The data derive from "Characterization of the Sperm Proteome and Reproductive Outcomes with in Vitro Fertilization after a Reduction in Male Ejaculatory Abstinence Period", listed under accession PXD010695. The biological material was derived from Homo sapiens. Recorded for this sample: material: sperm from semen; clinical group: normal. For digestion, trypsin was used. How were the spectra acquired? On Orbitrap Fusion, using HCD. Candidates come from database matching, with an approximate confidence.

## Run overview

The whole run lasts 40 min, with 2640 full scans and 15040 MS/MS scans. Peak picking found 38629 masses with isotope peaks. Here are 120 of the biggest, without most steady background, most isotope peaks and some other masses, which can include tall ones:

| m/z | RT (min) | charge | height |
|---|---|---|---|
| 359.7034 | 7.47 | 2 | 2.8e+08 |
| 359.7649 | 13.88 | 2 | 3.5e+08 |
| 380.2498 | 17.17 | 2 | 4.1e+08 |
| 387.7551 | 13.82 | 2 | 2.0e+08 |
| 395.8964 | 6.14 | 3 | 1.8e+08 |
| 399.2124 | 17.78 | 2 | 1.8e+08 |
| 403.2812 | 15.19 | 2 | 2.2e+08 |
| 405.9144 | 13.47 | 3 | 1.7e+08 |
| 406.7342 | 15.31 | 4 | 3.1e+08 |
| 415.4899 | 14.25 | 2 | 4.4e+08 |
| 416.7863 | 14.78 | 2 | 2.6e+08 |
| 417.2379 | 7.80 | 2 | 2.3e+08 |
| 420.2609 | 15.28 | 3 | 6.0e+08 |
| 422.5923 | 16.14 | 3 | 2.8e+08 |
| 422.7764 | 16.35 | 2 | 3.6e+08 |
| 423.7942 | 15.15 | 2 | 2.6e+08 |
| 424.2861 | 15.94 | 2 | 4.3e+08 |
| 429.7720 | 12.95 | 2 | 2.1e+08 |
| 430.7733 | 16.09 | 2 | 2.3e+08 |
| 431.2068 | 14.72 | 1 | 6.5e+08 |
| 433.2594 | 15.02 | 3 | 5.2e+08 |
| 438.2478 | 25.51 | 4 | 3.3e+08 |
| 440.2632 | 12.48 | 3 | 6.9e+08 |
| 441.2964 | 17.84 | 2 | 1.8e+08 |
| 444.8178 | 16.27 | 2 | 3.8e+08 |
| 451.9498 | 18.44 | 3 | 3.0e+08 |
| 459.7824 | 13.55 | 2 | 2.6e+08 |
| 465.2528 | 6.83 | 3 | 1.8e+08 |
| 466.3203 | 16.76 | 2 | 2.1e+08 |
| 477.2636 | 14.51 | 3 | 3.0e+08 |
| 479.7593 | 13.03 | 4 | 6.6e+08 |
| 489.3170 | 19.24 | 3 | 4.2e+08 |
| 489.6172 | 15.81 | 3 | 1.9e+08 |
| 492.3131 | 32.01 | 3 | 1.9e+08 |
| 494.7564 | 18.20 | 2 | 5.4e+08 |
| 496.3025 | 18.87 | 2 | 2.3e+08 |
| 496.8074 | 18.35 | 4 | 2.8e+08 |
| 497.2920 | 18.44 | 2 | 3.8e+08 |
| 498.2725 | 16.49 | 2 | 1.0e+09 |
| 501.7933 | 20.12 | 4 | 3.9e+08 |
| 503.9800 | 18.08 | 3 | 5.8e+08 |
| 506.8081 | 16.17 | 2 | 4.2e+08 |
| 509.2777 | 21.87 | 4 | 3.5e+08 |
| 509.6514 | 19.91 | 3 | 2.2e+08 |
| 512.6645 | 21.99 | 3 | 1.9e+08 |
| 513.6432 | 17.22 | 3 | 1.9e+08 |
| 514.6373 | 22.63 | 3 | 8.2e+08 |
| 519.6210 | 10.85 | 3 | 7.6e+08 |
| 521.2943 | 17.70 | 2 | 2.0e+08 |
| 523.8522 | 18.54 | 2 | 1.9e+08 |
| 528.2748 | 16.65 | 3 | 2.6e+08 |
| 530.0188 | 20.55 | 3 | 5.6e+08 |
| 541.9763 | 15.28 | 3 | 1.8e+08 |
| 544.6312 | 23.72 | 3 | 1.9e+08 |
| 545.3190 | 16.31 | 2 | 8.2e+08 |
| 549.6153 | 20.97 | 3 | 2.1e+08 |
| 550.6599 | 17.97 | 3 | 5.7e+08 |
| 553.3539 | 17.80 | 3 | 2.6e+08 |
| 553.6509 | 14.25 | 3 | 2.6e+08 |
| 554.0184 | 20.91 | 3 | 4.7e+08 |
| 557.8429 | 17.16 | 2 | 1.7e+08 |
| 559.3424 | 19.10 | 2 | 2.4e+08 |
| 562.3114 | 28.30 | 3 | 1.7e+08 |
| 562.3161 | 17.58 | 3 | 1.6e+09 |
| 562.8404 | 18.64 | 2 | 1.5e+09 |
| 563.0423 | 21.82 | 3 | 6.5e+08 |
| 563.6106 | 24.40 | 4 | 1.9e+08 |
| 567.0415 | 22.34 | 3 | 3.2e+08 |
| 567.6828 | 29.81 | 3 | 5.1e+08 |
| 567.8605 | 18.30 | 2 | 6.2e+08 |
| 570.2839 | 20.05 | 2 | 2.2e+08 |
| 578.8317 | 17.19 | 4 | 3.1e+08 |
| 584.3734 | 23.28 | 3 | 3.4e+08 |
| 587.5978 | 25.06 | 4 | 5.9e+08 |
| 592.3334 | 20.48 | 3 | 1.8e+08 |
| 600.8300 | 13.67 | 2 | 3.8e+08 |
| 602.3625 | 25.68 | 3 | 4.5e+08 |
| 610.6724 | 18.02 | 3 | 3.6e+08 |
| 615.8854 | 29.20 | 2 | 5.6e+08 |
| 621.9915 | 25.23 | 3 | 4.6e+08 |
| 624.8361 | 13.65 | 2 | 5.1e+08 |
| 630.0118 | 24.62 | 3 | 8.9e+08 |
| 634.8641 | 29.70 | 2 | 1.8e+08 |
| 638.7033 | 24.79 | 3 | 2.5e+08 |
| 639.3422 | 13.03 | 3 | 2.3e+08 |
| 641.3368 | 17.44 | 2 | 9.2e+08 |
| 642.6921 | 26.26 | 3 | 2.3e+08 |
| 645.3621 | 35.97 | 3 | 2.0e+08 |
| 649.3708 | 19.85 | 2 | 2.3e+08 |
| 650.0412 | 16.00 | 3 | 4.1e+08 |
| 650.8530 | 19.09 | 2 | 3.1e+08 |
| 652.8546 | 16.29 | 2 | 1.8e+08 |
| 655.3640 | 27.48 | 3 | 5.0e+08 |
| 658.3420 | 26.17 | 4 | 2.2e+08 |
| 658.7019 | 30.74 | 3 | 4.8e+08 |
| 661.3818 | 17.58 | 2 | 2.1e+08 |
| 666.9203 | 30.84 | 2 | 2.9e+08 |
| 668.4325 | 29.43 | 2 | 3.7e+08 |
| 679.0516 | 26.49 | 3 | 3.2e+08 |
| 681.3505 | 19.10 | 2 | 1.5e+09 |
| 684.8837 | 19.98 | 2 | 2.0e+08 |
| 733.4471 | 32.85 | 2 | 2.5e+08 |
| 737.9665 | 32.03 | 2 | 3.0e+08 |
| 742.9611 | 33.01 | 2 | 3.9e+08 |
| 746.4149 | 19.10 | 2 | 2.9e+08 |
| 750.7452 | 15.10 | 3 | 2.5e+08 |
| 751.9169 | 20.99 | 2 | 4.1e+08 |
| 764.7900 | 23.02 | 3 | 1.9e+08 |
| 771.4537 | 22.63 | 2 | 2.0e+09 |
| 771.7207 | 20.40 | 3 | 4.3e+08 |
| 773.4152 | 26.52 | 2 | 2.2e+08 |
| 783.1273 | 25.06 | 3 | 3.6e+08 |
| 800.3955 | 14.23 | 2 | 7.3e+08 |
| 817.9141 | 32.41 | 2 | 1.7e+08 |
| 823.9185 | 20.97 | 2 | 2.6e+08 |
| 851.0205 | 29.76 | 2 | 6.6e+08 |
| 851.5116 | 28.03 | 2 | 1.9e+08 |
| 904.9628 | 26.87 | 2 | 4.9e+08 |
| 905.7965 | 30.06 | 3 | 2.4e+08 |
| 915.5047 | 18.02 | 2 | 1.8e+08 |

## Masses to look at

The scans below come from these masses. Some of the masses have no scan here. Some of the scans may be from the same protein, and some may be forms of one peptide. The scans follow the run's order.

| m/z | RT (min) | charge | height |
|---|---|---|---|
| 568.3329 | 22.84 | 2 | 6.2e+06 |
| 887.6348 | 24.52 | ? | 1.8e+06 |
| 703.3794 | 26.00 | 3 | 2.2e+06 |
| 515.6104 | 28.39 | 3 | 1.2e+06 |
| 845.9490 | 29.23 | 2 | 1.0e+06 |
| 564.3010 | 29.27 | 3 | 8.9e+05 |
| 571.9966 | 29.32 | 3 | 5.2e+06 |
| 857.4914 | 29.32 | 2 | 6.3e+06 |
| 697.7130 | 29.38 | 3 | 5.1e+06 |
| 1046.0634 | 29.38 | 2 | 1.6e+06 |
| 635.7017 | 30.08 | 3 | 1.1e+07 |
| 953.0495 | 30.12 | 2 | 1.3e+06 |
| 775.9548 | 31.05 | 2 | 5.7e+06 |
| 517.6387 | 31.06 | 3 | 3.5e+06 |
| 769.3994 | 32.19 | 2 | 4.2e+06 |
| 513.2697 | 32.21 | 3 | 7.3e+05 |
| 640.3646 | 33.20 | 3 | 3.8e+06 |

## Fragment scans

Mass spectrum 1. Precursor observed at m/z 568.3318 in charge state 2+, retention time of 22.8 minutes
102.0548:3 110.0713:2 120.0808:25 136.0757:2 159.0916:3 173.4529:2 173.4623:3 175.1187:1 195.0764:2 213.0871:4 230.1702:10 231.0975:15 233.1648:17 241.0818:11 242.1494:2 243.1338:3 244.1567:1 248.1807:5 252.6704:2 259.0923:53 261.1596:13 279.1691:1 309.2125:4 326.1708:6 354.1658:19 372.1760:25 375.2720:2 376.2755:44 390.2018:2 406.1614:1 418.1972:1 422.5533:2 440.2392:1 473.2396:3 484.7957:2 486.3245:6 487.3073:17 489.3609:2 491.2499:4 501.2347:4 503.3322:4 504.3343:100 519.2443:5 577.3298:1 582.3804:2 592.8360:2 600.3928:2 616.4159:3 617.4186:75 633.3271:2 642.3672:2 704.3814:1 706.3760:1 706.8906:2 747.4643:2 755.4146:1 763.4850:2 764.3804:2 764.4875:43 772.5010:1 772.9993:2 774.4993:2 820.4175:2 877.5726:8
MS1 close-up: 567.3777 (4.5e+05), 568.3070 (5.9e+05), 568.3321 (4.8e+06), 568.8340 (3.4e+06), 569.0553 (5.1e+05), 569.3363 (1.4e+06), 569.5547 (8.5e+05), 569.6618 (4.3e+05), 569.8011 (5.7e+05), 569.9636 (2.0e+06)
Shortlist:
1. EELFIQK(+229.16) (0.99)
Source protein: Serine/threonine-protein phosphatase 2A 56 kDa regulatory subunit delta isoform (PPP2R5D, Q14738)
Fragment assignments:
102.0548 a1
120.0808 imm. F
230.1702 tag ion
231.0975 a2
233.1648 internal LF-CO
241.0818 b2-H2O
242.1494 internal IQ
243.1338 internal EL
259.0923 b2
261.1596 internal LF
354.1658 b3-H2O
372.1760 b3
376.2755 y1
390.2018 internal ELF
486.3245 y2-H2O
487.3073 y2-NH3
491.2499 a4
501.2347 b4-H2O
504.3343 y2
519.2443 b4
600.3928 y3-NH3
617.4186 y3
747.4643 y4-NH3
764.4875 y4
877.5726 y5

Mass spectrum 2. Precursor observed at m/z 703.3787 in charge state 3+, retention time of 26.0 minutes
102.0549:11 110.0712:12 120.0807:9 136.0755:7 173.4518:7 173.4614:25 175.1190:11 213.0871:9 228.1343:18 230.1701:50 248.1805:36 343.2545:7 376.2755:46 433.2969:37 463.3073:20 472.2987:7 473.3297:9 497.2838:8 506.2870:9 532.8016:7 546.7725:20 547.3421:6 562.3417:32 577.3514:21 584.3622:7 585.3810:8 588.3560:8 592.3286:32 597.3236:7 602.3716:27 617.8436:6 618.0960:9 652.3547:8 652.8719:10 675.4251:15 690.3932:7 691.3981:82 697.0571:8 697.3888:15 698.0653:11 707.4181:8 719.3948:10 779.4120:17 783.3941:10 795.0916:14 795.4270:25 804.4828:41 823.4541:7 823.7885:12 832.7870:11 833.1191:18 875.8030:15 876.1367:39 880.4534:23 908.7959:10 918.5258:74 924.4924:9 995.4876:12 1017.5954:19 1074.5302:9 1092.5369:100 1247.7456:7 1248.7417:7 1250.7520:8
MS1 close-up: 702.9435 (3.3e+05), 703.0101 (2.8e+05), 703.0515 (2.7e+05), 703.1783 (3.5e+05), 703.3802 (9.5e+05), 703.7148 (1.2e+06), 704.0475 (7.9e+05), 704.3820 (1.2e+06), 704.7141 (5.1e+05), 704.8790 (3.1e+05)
Shortlist:
1. (+229.16)-ALSTPPNTAELMEM(+15.99)K(+229.16) picked at isotope +1 (0.60)
2. none of these (0.40)
Source protein: Dynein axonemal heavy chain 7 (DNAH7, Q8WXX0), if the peptide is right
Fragment assignments:
102.0549 imm. E
230.1701 tag ion
376.2755 y1
473.3297 a3
506.2870 y2-NH3
584.3622 b4-H2O
588.3560 y3-CH4SO
602.3716 b4
652.3547 y3
719.3948 y4-CH4SO
783.3941 y4

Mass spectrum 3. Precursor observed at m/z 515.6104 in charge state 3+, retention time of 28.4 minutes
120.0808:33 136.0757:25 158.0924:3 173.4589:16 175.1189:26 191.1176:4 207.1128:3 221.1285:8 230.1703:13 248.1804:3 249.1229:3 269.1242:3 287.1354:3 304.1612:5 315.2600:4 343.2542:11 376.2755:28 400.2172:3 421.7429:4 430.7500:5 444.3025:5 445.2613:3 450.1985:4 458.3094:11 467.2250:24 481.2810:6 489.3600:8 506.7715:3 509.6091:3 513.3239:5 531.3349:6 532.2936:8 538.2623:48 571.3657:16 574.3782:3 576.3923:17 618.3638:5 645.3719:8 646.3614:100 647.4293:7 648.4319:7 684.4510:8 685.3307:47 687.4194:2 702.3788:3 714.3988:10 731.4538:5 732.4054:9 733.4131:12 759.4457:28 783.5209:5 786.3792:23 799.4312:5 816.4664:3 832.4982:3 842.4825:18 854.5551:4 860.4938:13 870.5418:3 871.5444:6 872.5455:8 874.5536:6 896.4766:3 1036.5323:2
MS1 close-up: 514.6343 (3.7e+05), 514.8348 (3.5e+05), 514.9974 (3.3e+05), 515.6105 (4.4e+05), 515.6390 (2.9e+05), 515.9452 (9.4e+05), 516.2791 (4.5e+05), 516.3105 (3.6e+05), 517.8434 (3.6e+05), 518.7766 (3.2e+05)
Shortlist:
1. (+229.16)-LTSDLTFAYER (0.99)
Source protein: Beta-hexosaminidase subunit alpha (HEXA, P06865)
Fragment assignments:
120.0808 imm. F
136.0757 imm. Y
158.0924 y1-NH3
175.1189 y1
221.1285 internal TF-CO
230.1703 tag ion
249.1229 internal TF
287.1354 y2-NH3
304.1612 y2
315.2600 a1
343.2542 b1
444.3025 b2
450.1985 y3-NH3
467.2250 y3
509.6091 precursor-H2O³⁺
513.3239 b3-H2O
531.3349 b3
538.2623 y4
618.3638 a4
646.3614 b4
685.3307 y5
731.4538 a5
759.4457 b5
786.3792 y6
832.4982 a6
842.4825 b6-H2O
860.4938 b6
Probable second peptide in the scan: (+229.16)-LLDIVAR [z=2] - y4 458.3094, b3 571.3657, b4 684.4510, b5 783.5209, b6 854.5551

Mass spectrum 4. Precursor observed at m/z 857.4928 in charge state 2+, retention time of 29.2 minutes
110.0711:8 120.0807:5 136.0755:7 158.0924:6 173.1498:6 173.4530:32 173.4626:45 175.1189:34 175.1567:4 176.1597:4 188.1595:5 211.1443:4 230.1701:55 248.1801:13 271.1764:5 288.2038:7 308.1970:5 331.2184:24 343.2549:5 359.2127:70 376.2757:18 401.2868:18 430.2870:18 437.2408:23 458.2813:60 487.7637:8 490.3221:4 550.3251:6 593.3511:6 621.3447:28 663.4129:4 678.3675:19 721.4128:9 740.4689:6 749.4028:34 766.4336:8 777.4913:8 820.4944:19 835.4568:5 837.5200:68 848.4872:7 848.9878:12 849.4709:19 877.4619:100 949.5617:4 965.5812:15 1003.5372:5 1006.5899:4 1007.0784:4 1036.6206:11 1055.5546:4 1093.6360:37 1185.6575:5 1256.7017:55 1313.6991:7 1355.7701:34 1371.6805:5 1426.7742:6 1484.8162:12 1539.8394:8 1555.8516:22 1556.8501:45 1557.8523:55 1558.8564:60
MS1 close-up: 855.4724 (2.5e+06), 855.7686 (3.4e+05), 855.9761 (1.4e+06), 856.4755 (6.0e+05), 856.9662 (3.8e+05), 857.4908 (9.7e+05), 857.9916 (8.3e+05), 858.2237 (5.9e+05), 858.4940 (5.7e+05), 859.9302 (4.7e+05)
Shortlist:
1. (+229.16)-EVYGAQPPIELLR (0.99)
Source protein: Dynein axonemal heavy chain 7 (DNAH7, Q8WXX0) (or a close relative)
Fragment assignments:
136.0755 imm. Y
158.0924 y1-NH3
175.1189 y1
211.1443 internal PI
230.1701 tag ion
271.1764 y2-NH3
288.2038 y2
308.1970 internal PPI
331.2184 a1
359.2127 b1
401.2868 y3
430.2870 a2
437.2408 internal PPIE
458.2813 b2
550.3251 internal PPIEL
593.3511 a3
621.3447 b3
678.3675 b4
721.4128 a5
740.4689 y6
749.4028 b5
820.4944 y7-NH3
837.5200 y7
848.4872 precursor-H2O²⁺
848.9878 precursor-H2O²⁺ iso1
849.4709 a6
877.4619 b6
965.5812 y8
1036.6206 y9
1093.6360 y10
1256.7017 y11
1313.6991 b10
1355.7701 y12
1426.7742 b11

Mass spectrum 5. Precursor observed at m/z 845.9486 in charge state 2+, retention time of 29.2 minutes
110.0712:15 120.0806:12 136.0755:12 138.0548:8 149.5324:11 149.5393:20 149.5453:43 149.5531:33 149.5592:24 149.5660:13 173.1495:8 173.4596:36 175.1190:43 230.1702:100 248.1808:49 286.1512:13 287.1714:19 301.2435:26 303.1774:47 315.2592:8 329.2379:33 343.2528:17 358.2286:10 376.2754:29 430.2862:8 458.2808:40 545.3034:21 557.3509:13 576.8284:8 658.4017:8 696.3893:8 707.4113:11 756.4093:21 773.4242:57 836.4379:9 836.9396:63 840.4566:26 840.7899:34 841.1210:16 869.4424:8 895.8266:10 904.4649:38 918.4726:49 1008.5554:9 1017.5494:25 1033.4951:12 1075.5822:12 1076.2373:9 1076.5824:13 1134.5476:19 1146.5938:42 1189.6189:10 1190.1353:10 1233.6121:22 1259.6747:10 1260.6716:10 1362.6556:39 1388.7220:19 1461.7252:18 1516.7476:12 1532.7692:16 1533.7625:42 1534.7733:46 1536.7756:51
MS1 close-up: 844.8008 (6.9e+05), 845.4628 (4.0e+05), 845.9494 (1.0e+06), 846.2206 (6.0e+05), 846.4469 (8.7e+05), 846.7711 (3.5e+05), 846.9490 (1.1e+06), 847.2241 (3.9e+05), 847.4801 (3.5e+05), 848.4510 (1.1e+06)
Shortlist:
1. (+229.16)-VEVTDMIELEQR (0.99)
Source protein: Dynein axonemal heavy chain 7 (DNAH7, Q8WXX0)
Fragment assignments:
175.1190 y1
230.1702 tag ion
286.1512 y2-NH3
301.2435 a1
303.1774 y2
329.2379 b1
430.2862 a2
458.2808 b2
545.3034 y4
557.3509 b3
658.4017 b4
773.4242 b5
836.9396 precursor-H2O²⁺
904.4649 b6
918.4726 y7
1017.5494 b7
1033.4951 y8
1134.5476 y9
1146.5938 b8
1233.6121 y10
1259.6747 b9
1260.6716 b9 iso1
1362.6556 y11
1388.7220 b10

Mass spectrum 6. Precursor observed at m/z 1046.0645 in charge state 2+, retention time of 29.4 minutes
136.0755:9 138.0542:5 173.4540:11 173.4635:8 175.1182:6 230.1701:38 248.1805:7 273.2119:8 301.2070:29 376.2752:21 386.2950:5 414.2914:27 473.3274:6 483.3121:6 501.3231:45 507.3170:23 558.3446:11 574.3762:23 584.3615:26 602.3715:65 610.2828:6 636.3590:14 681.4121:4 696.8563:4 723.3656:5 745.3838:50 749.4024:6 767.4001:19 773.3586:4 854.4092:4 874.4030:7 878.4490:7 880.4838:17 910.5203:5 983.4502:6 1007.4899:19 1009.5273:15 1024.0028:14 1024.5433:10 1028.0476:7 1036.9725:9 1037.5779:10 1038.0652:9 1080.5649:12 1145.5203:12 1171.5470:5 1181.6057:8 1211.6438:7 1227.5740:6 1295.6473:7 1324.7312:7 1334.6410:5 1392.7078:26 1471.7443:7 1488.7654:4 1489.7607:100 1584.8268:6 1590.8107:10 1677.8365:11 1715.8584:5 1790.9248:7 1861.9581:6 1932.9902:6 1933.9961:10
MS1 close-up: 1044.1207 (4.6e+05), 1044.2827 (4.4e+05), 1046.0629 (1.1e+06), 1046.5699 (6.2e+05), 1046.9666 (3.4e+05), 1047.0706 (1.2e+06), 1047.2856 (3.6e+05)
Shortlist:
1. (+229.16)-ALSTPPNTAELMEMK(+229.16) (0.99)
Source protein: Dynein axonemal heavy chain 7 (DNAH7, Q8WXX0)
Fragment assignments:
230.1701 tag ion
273.2119 a1
301.2070 b1
376.2752 y1
386.2950 a2
414.2914 b2
473.3274 a3
483.3121 b3-H2O
501.3231 b3
507.3170 y2
574.3762 a4
584.3615 b4-H2O
602.3715 b4
610.2828 internal PPNTAE
636.3590 y3
681.4121 b5-H2O
696.8563 y10²⁺
745.3838 y11²⁺
767.4001 y4
880.4838 y5
910.5203 b7
1009.5273 y6
1080.5649 y7
1181.6057 y8
1211.6438 b10
1295.6473 y9
1324.7312 b11
1392.7078 y10
1471.7443 y11-H2O
1489.7607 y11
1584.8268 b13
1590.8107 y12
1677.8365 y13
1715.8584 b14
1790.9248 y14

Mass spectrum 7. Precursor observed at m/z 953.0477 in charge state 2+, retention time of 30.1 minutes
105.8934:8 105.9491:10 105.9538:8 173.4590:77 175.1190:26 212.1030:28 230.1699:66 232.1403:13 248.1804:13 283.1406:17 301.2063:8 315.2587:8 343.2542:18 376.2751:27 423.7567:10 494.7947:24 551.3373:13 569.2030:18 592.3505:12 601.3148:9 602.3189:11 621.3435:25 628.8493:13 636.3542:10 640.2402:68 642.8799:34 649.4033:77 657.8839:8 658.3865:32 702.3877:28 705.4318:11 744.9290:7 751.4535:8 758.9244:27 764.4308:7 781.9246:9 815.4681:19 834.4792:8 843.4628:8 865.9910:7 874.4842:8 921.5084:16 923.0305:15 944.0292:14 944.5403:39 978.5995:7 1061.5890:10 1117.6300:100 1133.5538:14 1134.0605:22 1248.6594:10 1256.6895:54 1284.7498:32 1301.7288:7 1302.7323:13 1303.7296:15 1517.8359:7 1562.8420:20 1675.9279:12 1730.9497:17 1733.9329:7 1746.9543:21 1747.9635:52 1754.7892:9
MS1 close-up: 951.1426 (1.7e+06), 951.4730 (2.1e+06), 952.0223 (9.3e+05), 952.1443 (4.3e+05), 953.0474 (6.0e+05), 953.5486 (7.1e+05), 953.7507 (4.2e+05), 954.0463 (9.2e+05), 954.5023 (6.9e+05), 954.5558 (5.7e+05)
Shortlist:
1. (+229.16)-LYDK(+229.16)YDFLITR (0.99)
Source protein: Dynein axonemal heavy chain 7 (DNAH7, Q8WXX0)
Fragment assignments:
175.1190 y1
230.1699 tag ion
315.2587 a1
343.2542 b1
621.3435 b3
628.8493 b6²⁺
636.3542 internal YDK(+229.16)
642.8799 y8²⁺
649.4033 y5
702.3877 b7²⁺
758.9244 b8²⁺
764.4308 y6
781.9246 y10²⁺
815.4681 b9²⁺
865.9910 b10²⁺
944.5403 precursor-NH3²⁺
978.5995 b4
1256.6895 b6
1284.7498 y8
1562.8420 y10

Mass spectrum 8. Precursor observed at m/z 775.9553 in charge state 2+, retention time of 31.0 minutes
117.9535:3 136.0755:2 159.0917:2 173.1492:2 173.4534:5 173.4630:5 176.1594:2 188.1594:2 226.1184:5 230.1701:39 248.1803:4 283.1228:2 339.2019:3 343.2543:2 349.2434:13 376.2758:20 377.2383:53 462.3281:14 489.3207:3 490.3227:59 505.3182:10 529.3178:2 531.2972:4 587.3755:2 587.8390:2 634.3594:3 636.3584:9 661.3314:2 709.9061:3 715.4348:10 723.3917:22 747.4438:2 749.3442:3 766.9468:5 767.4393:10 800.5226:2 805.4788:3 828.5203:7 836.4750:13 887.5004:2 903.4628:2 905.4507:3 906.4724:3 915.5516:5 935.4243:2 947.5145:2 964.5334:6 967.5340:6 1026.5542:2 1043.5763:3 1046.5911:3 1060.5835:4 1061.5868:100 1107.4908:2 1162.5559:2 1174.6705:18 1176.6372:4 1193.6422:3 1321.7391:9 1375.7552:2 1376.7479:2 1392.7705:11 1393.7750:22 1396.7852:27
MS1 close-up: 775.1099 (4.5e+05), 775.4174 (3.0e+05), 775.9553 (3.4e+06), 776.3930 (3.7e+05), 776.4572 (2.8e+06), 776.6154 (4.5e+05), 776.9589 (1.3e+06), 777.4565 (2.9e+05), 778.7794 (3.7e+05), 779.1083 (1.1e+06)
Shortlist:
1. (+229.16)-FLPQLSMEK(+229.16) (0.99)
Source protein: Dynein axonemal heavy chain 7 (DNAH7, Q8WXX0)
Fragment assignments:
226.1184 internal PQ
230.1701 tag ion
339.2019 internal LPQ
349.2434 a1
376.2758 y1
377.2383 b1
462.3281 a2
490.3227 b2
505.3182 y2
531.2972 y7²⁺
587.3755 b3
587.8390 y8²⁺
636.3584 y3
715.4348 b4
723.3917 y4
766.9468 precursor-H2O²⁺
767.4393 precursor-NH3²⁺
800.5226 a5
828.5203 b5
836.4750 y5
915.5516 b6
947.5145 y6-NH3
964.5334 y6
1043.5763 y7-H2O
1046.5911 b7
1061.5868 y7
1174.6705 y8

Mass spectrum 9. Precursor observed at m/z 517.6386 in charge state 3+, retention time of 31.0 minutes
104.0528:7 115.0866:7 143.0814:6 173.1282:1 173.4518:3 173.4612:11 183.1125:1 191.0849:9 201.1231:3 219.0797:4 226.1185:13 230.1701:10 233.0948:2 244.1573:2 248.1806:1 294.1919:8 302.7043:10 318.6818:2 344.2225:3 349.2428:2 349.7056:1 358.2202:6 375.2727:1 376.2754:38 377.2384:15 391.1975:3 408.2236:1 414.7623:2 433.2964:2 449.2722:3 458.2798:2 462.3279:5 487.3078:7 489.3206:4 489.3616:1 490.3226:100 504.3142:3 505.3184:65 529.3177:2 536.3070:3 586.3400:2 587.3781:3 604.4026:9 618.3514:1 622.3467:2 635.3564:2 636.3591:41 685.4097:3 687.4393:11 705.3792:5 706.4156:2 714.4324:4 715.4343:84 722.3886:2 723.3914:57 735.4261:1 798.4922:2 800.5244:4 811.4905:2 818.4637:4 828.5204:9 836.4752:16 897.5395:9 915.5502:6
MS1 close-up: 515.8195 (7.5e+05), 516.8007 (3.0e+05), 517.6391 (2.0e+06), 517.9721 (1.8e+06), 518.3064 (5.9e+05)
Same neutral mass as scan 8, in a different charge state and at about the same time. Shared peaks include scan 8's b4, b5, b6, y1, y2, y3, y4 and y5.
Shortlist:
1. (+229.16)-FLPQLSMEK(+229.16) (0.99)
Source protein: Dynein axonemal heavy chain 7 (DNAH7, Q8WXX0)
Fragment assignments:
104.0528 imm. M
173.1282 internal LS-CO
183.1125 internal LS-H2O
191.0849 internal SM-CO
201.1231 internal LS
219.0797 internal SM
226.1185 internal PQ
230.1701 tag ion
244.1573 y2-H2O²⁺
318.6818 y3²⁺
349.2428 a1
376.2754 y1
377.2384 b1
462.3279 a2
487.3078 y2-H2O
490.3226 b2
505.3184 y2
587.3781 b3
618.3514 y3-H2O
636.3591 y3
687.4393 a4
705.3792 y4-H2O
715.4343 b4
723.3914 y4
800.5244 a5
811.4905 b5-NH3
818.4637 y5-H2O
828.5204 b5
836.4752 y5
897.5395 b6-H2O
915.5502 b6

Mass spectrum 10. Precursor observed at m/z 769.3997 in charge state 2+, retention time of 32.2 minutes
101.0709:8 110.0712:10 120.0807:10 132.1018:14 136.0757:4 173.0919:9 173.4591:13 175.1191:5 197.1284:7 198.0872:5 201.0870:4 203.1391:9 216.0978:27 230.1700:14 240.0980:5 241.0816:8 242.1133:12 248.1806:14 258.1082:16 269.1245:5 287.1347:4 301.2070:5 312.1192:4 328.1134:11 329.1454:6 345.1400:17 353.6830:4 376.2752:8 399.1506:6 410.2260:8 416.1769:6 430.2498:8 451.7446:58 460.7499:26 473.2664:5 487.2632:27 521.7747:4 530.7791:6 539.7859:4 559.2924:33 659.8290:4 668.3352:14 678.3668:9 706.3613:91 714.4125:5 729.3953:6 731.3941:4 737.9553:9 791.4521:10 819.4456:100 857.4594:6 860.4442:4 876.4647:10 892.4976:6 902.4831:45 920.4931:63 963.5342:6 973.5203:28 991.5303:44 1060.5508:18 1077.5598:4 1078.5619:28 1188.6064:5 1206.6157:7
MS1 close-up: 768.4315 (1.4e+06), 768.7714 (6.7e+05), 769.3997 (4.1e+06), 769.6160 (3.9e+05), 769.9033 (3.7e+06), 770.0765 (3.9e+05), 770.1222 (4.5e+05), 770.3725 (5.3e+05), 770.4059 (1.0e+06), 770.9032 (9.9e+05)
Shortlist:
1. (+229.16)-AEEFLTASQEAL (0.99)
Source protein: Serine/threonine-protein phosphatase 2A 56 kDa regulatory subunit delta isoform (PPP2R5D, Q14738)
Fragment assignments:
101.0709 imm. Q
120.0807 imm. F
132.1018 y1
173.0919 internal TA
198.0872 internal SQ-H2O
201.0870 internal EA
203.1391 y2
216.0978 internal SQ
230.1700 tag ion
240.0980 internal QE-H2O
258.1082 internal QE
269.1245 internal ASQ-H2O
287.1347 internal ASQ
301.2070 b1
329.1454 internal QEA
345.1400 internal SQE
416.1769 internal ASQE
430.2498 b2
559.2924 b3
678.3668 a4
706.3613 b4
791.4521 a5
819.4456 b5
892.4976 a6
902.4831 b6-H2O
920.4931 b6
963.5342 a7
973.5203 b7-H2O
991.5303 b7
1060.5508 b8-H2O
1078.5619 b8
1188.6064 b9-H2O
1206.6157 b9

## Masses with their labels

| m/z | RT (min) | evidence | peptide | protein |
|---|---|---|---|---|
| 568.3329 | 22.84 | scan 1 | EELFIQK(+229.16) | PPP2R5D |
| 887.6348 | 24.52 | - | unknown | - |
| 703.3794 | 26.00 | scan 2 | (+229.16)-ALSTPPNTAELMEM(+15.99)K(+229.16) picked at isotope +1 (uncertain) | DNAH7, if the peptide is right |
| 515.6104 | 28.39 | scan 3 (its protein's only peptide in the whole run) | (+229.16)-LTSDLTFAYER | HEXA (rests on one peptide) |
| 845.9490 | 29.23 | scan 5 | (+229.16)-VEVTDMIELEQR | DNAH7 |
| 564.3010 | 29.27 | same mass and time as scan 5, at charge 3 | (+229.16)-VEVTDMIELEQR | DNAH7 |
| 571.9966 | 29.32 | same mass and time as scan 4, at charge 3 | (+229.16)-EVYGAQPPIELLR | DNAH7 (or a close relative) |
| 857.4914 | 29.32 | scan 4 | (+229.16)-EVYGAQPPIELLR | DNAH7 (or a close relative) |
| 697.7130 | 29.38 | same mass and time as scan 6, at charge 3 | (+229.16)-ALSTPPNTAELMEMK(+229.16) | DNAH7 |
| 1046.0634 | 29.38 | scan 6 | (+229.16)-ALSTPPNTAELMEMK(+229.16) | DNAH7 |
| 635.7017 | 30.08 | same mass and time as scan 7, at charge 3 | (+229.16)-LYDK(+229.16)YDFLITR | DNAH7 |
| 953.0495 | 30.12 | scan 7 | (+229.16)-LYDK(+229.16)YDFLITR | DNAH7 |
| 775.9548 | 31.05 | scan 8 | (+229.16)-FLPQLSMEK(+229.16) | DNAH7 |
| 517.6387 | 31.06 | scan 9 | (+229.16)-FLPQLSMEK(+229.16) | DNAH7 |
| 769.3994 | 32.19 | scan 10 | (+229.16)-AEEFLTASQEAL | PPP2R5D |
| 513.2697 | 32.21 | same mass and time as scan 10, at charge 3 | (+229.16)-AEEFLTASQEAL | PPP2R5D |
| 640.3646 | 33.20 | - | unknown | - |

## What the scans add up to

- Scans 1 and 10: 2 peptides of Serine/threonine-protein phosphatase 2A 56 kDa regulatory subunit delta isoform (PPP2R5D, Q14738). These scans cover residues 115-121 and 591-602 of its 602 residues.
- Scans 4, 5, 6, 7, 8 and 9: 5 peptides of Dynein axonemal heavy chain 7 (DNAH7, Q8WXX0). These scans cover residues 20-28, 493-503, 597-611, 617-628 and 2052-2064 of its 4024 residues. 1 of the peptides could also come from a close relative. Scan 2 may belong here too.